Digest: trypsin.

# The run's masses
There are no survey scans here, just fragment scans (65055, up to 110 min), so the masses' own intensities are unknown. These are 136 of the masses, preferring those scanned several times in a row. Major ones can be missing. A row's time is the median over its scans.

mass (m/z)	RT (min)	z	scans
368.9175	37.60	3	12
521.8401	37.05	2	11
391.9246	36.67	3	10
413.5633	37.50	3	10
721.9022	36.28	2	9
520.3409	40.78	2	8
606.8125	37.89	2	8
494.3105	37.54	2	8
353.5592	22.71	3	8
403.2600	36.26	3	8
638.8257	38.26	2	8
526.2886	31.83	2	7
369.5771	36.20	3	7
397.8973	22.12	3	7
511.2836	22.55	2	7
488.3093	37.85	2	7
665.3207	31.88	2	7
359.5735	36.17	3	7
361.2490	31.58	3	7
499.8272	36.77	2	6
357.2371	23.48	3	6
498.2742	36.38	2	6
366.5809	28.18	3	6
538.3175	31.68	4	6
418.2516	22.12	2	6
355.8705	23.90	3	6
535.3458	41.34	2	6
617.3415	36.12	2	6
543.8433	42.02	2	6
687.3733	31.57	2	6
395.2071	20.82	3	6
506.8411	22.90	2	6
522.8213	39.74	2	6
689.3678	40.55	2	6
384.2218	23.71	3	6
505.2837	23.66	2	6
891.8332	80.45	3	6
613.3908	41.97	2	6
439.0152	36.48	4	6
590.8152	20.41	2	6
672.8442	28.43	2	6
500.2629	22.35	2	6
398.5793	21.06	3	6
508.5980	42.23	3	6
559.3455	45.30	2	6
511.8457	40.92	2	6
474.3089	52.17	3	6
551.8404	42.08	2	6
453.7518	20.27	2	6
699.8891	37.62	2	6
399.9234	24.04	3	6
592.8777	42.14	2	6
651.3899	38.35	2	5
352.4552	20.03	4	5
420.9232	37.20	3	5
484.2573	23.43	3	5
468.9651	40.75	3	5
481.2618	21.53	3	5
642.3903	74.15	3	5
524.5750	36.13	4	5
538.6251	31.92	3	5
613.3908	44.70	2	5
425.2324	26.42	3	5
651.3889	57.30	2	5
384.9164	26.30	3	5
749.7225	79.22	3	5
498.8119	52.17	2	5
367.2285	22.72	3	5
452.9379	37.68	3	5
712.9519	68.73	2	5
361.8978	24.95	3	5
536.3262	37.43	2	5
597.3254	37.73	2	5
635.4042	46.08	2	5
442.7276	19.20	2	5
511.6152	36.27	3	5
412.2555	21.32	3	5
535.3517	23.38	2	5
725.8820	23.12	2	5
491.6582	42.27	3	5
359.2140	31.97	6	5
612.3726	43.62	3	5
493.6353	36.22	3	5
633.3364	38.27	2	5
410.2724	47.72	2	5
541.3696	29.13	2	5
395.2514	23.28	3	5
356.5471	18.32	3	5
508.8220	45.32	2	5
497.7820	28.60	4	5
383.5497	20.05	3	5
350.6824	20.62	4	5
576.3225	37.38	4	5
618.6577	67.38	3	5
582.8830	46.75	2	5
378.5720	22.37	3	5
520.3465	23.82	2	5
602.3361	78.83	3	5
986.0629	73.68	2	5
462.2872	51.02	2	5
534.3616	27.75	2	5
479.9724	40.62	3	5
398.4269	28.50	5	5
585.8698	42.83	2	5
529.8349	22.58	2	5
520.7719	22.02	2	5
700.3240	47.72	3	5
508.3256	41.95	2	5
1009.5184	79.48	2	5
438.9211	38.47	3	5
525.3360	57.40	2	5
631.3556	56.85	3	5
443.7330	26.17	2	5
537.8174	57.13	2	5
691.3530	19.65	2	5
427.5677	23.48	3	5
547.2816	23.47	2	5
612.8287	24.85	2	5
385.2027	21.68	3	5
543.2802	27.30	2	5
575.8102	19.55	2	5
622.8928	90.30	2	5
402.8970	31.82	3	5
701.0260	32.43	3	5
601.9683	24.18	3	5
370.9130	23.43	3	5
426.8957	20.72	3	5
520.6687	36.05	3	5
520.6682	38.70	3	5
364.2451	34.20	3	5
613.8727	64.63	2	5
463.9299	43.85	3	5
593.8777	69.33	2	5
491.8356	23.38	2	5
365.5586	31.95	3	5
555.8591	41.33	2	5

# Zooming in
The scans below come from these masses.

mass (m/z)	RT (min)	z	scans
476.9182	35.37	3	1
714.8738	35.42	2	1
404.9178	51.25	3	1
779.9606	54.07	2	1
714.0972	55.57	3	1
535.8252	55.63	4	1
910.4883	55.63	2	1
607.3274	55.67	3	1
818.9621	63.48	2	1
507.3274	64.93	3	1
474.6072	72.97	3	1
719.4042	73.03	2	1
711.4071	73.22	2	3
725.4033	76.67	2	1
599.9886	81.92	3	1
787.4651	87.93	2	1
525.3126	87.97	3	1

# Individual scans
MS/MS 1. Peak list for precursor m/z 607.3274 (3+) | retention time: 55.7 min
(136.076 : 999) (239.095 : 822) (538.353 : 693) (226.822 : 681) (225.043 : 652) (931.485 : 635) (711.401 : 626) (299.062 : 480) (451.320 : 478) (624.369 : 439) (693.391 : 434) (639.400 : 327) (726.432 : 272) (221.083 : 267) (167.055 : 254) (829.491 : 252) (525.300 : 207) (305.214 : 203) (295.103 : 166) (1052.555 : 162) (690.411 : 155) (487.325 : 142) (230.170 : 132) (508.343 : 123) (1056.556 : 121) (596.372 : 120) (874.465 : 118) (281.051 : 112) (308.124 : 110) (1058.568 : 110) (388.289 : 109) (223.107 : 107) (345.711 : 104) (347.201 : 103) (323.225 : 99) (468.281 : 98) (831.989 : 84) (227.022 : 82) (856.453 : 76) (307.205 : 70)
Rank 1: [+304.2071]-YGVSYGYSTSK[+304.2071]
Assignment confidence: 0.99
Next best: none in contention
Fragment ions:
136.076  Imm-Y
305.214  tag ion
308.124  SYG internal
451.320  y1
468.281  b1
525.300  b2
538.353  y2
596.372  a3
624.369  b3
639.400  y3
693.391  b4-H2O
711.401  b4
726.432  y4
856.453  b5-H2O
874.465  b5
931.485  b6

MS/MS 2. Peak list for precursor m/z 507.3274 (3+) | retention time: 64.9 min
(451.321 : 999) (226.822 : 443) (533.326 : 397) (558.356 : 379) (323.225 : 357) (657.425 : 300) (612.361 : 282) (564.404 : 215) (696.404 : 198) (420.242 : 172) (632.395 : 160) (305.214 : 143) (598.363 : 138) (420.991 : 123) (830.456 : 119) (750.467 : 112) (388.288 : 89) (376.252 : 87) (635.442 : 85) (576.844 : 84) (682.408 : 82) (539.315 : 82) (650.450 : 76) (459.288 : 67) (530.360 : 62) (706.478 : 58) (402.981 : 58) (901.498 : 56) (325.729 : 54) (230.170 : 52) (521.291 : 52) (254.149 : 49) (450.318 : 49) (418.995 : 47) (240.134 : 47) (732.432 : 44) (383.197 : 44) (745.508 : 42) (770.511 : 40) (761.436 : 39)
Rank 1: [+304.2071]-AS[-18.0106]LLVGEIK[+304.2071]
Assignment confidence: 0.85
Next best: none of these 0.15
Fragment ions:
305.214  tag ion
376.252  b1
451.321  y1
530.360  a3
558.356  b3
564.404  y2
750.467  y4
770.511  b5

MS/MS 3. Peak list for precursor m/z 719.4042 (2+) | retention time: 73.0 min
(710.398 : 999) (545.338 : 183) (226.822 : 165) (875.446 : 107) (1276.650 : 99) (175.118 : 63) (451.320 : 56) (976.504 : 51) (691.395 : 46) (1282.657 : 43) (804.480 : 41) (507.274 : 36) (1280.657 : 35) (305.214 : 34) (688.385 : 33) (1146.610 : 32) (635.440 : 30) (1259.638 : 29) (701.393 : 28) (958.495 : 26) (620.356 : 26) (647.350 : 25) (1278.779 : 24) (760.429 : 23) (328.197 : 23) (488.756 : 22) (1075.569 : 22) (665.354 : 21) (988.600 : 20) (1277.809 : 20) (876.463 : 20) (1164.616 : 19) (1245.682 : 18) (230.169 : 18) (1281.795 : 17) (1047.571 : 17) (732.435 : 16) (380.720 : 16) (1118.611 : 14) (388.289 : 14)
Rank 1: [+304.2071]-TGW[+15.9949]LDTVAVR
Assignment confidence: 0.40
Next best: none of these 0.60
Fragment ions:
175.118  y1
305.214  tag ion
328.197  y3-NH3
545.338  y5
647.350  b3-H2O
665.354  b3
710.398  p-H2O++
760.429  b4-H2O
875.446  b5-H2O
958.495  y8-NH3
976.504  b6-H2O
1075.569  b7-H2O
1146.610  b8-H2O
1164.616  b8
1245.682  b9-H2O

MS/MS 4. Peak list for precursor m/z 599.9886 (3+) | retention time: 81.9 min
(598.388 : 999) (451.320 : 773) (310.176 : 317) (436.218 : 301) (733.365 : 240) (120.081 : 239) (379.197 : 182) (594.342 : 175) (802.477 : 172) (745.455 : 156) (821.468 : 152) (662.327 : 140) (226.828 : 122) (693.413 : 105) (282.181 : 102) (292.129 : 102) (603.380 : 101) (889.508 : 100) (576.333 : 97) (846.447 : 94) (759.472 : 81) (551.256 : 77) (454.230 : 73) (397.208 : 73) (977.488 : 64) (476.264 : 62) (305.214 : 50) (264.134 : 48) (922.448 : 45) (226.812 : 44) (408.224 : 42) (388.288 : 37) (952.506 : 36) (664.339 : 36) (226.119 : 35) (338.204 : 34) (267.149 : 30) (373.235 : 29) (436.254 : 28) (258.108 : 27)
Rank 1: [+304.2071]-TTSVQMIAGELGMR
Assignment confidence: 0.99
Next best: none in contention
Fragment ions:
258.108  AGE internal
305.214  tag ion
476.264  y4
576.333  b3-H2O
594.342  b3
662.327  y6
693.413  b4
733.365  y7
821.468  b5
846.447  y8
952.506  b6
977.488  y9

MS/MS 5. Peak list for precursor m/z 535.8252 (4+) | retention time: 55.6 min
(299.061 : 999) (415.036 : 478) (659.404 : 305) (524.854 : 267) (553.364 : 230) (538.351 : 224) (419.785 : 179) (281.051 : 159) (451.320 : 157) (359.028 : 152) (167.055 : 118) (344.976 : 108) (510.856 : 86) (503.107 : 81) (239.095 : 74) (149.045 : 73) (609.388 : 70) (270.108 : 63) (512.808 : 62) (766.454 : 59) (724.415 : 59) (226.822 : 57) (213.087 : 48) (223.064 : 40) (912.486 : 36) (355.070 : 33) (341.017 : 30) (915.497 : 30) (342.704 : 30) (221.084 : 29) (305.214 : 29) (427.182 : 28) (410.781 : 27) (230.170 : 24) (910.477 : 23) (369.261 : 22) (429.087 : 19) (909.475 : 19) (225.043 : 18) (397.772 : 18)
Rank 1: [+304.2071]-K[+304.2071]TPLGPDVDASK[+304.2071]
Assignment confidence: 0.99
Next best: none in contention
Fragment ions:
270.108  GPD internal
305.214  tag ion
369.261  b1++
410.781  b2-H2O++
419.785  b2++
427.182  PDVD internal
451.320  y1
524.854  b4++
538.351  y2
553.364  b5++
609.388  y3
659.404  b7++
724.415  y4
766.454  b9++

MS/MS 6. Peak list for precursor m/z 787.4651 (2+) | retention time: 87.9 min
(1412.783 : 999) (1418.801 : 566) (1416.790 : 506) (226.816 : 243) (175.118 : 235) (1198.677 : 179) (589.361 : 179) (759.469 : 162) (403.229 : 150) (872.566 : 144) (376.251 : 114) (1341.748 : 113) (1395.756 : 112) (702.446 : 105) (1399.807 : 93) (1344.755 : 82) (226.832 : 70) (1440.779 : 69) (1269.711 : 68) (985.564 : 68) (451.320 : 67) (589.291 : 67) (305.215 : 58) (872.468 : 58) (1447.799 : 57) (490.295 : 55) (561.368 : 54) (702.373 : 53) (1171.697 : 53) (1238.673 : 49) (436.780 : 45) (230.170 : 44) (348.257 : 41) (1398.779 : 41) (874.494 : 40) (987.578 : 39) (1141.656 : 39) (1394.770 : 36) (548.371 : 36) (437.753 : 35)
Rank 1: [+304.2071]-AGGVIGILGELDR
Assignment confidence: 0.65
Next best: [+304.2071]-AGGVLGILGELDR 0.35
Fragment ions (top candidate):
175.118  y1
305.215  tag ion
348.257  a1
376.251  b1
403.229  y3
490.295  b3
561.368  a4
589.291  y5
589.361  b4
702.373  y6
702.446  b5
759.469  b6
985.564  y9
1141.656  y11
1171.697  b10
1198.677  y12
1399.807  b12

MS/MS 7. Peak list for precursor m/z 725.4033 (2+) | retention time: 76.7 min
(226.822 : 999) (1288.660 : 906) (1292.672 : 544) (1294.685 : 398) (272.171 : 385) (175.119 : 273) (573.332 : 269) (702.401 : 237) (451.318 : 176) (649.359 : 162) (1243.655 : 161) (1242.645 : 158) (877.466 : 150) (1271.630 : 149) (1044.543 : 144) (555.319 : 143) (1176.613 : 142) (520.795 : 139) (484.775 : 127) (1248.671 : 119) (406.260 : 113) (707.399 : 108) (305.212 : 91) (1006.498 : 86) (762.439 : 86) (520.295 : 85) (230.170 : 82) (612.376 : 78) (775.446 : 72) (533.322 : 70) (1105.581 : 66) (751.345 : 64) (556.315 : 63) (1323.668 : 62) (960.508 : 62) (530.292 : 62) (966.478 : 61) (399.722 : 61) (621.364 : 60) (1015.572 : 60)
Rank 1: [+304.2071]-TGWLDT[+27.9949]VAVR
Assignment confidence: 0.85
Next best: none of these 0.15
Fragment ions:
175.119  y1
305.212  tag ion
406.260  b1
555.319  y5-H2O
573.332  y5
621.364  a3
649.359  b3
762.439  b4
877.466  b5
1006.498  b6
1044.543  y9
1105.581  b7
1176.613  b8

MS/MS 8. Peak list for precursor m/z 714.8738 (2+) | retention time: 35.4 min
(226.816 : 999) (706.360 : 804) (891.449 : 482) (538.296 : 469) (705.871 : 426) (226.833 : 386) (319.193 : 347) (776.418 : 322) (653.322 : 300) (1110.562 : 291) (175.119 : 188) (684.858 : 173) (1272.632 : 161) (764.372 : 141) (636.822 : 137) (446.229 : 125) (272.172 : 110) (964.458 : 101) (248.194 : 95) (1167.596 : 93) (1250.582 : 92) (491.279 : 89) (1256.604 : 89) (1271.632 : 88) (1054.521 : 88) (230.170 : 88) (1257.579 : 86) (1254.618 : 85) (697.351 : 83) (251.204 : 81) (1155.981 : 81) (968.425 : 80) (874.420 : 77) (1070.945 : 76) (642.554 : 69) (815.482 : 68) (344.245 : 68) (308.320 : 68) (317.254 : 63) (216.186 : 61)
Rank 1: [+304.2071]-READDYISR
Assignment confidence: 0.99
Next best: none in contention
Fragment ions:
175.119  y1
446.229  b5++
538.296  y4
653.322  y5
705.871  p-H2O++
706.360  p-NH3++
776.418  b4
874.420  b5-NH3
891.449  b5
968.425  y8
1054.521  b6
1167.596  b7
1254.618  b8

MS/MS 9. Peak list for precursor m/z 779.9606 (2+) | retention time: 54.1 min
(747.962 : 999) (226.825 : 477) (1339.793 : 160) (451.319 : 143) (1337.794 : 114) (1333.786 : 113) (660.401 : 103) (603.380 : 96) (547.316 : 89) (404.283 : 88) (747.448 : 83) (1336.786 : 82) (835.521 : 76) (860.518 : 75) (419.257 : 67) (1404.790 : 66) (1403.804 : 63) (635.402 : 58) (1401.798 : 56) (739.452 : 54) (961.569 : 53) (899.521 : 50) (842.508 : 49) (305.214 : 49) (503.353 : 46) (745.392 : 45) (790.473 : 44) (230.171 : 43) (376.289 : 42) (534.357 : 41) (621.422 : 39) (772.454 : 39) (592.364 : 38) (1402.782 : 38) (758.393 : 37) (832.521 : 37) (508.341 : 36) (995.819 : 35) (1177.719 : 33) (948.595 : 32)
Rank 1: [+304.2071]-NQISLTM[+15.9949]K[+304.2071]
Assignment confidence: 0.99
Next best: none in contention
Fragment ions:
305.214  tag ion
419.257  b1
451.319  y1
534.357  y2-CH4SO
547.316  b2
635.402  y3-CH4SO
660.401  b3
747.962  p-CH4SO++
832.521  a5
835.521  y5-CH4SO
842.508  b5-H2O
860.518  b5
899.521  y5
961.569  b6

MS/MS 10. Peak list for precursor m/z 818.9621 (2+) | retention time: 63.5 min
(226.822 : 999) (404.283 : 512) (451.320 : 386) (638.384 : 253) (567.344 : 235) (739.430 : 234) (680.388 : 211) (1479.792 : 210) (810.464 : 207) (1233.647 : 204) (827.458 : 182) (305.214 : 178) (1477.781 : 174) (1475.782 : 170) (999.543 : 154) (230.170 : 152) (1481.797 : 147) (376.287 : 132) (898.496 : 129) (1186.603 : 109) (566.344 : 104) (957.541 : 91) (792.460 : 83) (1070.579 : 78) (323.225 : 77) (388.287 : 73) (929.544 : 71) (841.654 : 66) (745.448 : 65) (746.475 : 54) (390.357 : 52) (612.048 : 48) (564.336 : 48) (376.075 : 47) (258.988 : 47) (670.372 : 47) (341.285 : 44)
Rank 1: [+304.2071]-VYATAFNDK[+304.2071]
Assignment confidence: 0.99
Next best: none in contention
Fragment ions:
305.214  tag ion
376.287  a1
404.283  b1
451.320  y1
566.344  y2
567.344  b2
638.384  b3
680.388  y3
739.430  b4
792.460  b5-H2O
810.464  b5
827.458  y4
898.496  y5
929.544  a6
957.541  b6
999.543  y6
1070.579  y7
1186.603  b8
1233.647  y8

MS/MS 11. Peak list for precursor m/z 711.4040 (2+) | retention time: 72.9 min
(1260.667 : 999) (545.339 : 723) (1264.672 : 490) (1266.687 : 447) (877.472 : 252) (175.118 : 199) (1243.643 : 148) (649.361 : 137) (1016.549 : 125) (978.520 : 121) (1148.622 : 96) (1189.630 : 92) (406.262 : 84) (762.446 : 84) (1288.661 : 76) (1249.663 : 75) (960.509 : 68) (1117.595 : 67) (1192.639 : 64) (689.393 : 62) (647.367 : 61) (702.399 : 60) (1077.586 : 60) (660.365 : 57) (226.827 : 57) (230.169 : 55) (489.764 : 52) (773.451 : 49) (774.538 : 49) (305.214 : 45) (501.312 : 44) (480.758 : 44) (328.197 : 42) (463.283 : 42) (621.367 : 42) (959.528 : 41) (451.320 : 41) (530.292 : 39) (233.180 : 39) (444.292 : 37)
Relative to scan 7, this peptide measures about 28.00 Da lighter. The peaks in common include scan 7's b1, b3, b4, b5 and y1. Moved by the same mass: that scan's b6 to 978.520, b7 to 1077.586, b8 to 1148.622, y5 to 545.339, y9 to 1016.549.
Rank 1: [+304.2071]-TGWLDTVAVR
Assignment confidence: 0.99
Next best: none in contention
Fragment ions:
175.118  y1
305.214  tag ion
328.197  y3-NH3
406.262  b1
444.292  y4
463.283  b2
545.339  y5
621.367  a3
649.361  b3
660.365  y6
702.399  p-H2O++
762.446  b4
773.451  y7
877.472  b5
959.528  y8
960.509  b6-H2O
978.520  b6
1016.549  y9
1077.586  b7
1148.622  b8

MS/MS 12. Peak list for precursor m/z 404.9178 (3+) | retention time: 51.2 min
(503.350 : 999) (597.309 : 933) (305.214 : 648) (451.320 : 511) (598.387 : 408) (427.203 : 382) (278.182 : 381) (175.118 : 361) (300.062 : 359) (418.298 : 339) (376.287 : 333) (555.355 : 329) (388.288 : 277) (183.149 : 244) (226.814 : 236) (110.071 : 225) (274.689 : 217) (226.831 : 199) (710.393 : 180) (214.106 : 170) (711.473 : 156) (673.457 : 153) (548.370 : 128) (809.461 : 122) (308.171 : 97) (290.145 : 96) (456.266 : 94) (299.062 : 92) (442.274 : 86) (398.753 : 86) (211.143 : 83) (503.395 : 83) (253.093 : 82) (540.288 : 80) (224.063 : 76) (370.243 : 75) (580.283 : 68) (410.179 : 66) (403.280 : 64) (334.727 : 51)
Rank 1: [+304.2071]-VVIGLHDR
Assignment confidence: 0.99
Next best: none in contention
Fragment ions:
110.071  Imm-H
175.118  y1
214.106  y3++
253.093  HD internal
290.145  y2
305.214  tag ion
308.171  GLH internal
376.287  a1
410.179  y3-NH3
427.203  y3
503.350  b2
540.288  y4
580.283  y5-NH3
597.309  y5
673.457  b4
710.393  y6
809.461  y7

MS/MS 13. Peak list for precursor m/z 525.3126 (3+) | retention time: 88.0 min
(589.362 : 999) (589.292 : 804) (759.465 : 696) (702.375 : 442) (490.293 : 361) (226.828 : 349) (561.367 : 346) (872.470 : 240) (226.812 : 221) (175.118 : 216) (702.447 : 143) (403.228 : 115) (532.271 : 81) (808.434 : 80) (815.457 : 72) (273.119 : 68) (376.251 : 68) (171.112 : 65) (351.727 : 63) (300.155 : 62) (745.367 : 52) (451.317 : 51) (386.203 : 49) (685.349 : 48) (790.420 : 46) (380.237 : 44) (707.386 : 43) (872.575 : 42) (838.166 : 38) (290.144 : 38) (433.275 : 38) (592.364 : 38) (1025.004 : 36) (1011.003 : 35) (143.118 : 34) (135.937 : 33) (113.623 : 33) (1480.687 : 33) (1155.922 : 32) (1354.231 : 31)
Rank 1: [+304.2071]-AGGVIGILGELDR
Assignment confidence: 0.65
Next best: [+304.2071]-AGGVLGILGELDR 0.35
Fragment ions (top candidate):
143.118  IG-CO internal
171.112  IG internal
175.118  y1
273.119  y2-NH3
290.144  y2
300.155  LGE internal
376.251  b1
386.203  y3-NH3
403.228  y3
433.275  b2
490.293  b3
532.271  y4
561.367  a4
589.292  y5
589.362  b4
685.349  y6-NH3
702.375  y6
702.447  b5
759.465  b6
815.457  y7
872.470  y8

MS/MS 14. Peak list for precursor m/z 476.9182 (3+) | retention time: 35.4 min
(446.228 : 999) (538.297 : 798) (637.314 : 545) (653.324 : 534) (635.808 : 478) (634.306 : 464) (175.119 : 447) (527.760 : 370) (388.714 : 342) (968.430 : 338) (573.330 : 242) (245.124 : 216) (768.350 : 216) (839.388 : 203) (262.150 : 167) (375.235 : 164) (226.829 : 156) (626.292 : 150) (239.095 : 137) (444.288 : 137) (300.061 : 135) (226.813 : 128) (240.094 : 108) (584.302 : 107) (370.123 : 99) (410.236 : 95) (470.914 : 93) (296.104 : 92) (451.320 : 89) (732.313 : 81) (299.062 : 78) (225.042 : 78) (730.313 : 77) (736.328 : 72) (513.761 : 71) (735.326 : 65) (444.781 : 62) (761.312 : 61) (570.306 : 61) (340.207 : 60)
Same neutral mass as scan 8, at another charge and at about the same time. Recurring here: that scan's b5++, y1, y4, y5 and y8.
Rank 1: [+304.2071]-READDYISR
Assignment confidence: 0.99
Next best: none in contention
Fragment ions:
175.119  y1
245.124  y2-NH3
262.150  y2
375.235  y3
388.714  b4++
446.228  b5++
470.914  p-H2O+++
527.760  b6++
538.297  y4
573.330  b2-NH3
584.302  b7++
653.324  y5
768.350  y6
839.388  y7
968.430  y8

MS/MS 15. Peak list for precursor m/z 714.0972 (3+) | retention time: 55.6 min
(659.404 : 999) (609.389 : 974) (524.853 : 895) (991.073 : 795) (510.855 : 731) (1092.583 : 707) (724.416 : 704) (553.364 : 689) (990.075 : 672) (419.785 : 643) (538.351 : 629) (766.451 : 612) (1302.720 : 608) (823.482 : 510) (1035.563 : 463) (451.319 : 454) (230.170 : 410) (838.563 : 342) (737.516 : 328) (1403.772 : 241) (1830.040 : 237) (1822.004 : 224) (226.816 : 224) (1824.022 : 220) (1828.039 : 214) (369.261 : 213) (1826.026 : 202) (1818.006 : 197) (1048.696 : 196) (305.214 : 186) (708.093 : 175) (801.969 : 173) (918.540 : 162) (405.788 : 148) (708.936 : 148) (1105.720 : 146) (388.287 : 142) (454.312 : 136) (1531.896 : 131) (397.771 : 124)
The same neutral mass as scan 5, in a different charge state and at about the same time. Recurring here: scan 5's b4++, b5++, b7++, b9++, y1, y2, y3 and y4.
Rank 1: [+304.2071]-K[+304.2071]TPLGPDVDASK[+304.2071]
Assignment confidence: 0.99
Next best: none in contention
Fragment ions:
305.214  tag ion
369.261  b1++
419.785  b2++
451.319  y1
524.853  b4++
538.351  y2
553.364  b5++
609.389  y3
659.404  b7++
708.093  p-H2O+++
708.936  b8++
724.416  y4
737.516  b1
766.451  b9++
801.969  b10++
823.482  y5
838.563  b2
1035.563  y7
1048.696  b4
1092.583  y8
1105.720  b5
1302.720  y10
1403.772  y11
1531.896  b9

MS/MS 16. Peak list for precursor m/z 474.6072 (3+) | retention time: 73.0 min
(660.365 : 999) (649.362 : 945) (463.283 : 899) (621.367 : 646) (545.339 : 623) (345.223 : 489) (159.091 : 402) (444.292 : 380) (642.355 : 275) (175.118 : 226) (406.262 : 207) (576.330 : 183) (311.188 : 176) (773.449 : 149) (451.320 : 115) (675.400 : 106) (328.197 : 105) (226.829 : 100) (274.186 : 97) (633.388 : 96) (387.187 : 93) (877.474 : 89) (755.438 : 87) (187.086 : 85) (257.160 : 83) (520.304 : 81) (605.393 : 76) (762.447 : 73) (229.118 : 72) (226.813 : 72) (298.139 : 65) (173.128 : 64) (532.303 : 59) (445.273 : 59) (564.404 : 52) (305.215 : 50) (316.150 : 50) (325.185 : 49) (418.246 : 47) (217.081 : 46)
The same neutral mass as scan 11, in a different charge state and at about the same time. The peaks in common include scan 11's b3, b4, b5, y1, y4, y5, y6 and y7.
Rank 1: [+304.2071]-TGWLDTVAVR
Assignment confidence: 0.99
Next best: none in contention
Fragment ions:
159.091  Imm-W
175.118  y1
217.081  DT internal
229.118  LD internal
257.160  y2-NH3
274.186  y2
298.139  DTV-H2O internal
305.215  tag ion
316.150  DTV internal
328.197  y3-NH3
345.223  y3
387.187  DTVA internal
406.262  b1
444.292  y4
445.273  b2-H2O
463.283  b2
545.339  y5
621.367  a3
642.355  y6-H2O
649.362  b3
660.365  y6
755.438  y7-H2O
762.447  b4
773.449  y7
877.474  b5

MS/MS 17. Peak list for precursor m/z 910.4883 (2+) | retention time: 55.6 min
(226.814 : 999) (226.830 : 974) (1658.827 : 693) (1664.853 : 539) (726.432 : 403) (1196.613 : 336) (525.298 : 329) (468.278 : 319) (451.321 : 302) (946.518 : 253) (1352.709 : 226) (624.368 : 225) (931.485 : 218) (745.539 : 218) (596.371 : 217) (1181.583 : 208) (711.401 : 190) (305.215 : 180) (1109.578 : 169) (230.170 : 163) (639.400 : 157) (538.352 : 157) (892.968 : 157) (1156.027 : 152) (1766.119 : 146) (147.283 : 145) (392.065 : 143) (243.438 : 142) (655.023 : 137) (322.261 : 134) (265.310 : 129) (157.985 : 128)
The same neutral mass as scan 1, at another charge and at about the same time. The peaks in common include that scan's b2, b3, b4, b6, y1, y2, y3 and y4.
Rank 1: [+304.2071]-YGVSYGYSTSK[+304.2071]
Assignment confidence: 0.99
Next best: none in contention
Fragment ions:
305.215  tag ion
451.321  y1
468.278  b1
525.298  b2
538.352  y2
596.371  a3
624.368  b3
639.400  y3
711.401  b4
726.432  y4
931.485  b6
946.518  y6
1109.578  y7
1181.583  b8
1196.613  y8
1352.709  y10

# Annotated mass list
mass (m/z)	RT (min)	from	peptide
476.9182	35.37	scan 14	[+304.2071]-READDYISR
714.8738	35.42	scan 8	[+304.2071]-READDYISR
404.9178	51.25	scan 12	[+304.2071]-VVIGLHDR
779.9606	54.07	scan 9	[+304.2071]-NQISLTM[+15.9949]K[+304.2071]
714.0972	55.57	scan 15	[+304.2071]-K[+304.2071]TPLGPDVDASK[+304.2071]
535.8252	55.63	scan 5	[+304.2071]-K[+304.2071]TPLGPDVDASK[+304.2071]
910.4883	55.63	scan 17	[+304.2071]-YGVSYGYSTSK[+304.2071]
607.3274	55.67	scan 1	[+304.2071]-YGVSYGYSTSK[+304.2071]
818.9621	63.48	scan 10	[+304.2071]-VYATAFNDK[+304.2071]
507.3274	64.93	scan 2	[+304.2071]-AS[-18.0106]LLVGEIK[+304.2071]
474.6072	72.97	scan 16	[+304.2071]-TGWLDTVAVR
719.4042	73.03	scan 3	[+304.2071]-TGW[+15.9949]LDTVAVR (only a guess)
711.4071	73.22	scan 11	[+304.2071]-TGWLDTVAVR
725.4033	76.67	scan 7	[+304.2071]-TGWLDT[+27.9949]VAVR
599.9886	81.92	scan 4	[+304.2071]-TTSVQMIAGELGMR
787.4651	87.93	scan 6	[+304.2071]-AGGVIGILGELDR (I or L uncertain)
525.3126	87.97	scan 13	[+304.2071]-AGGVIGILGELDR (I or L uncertain)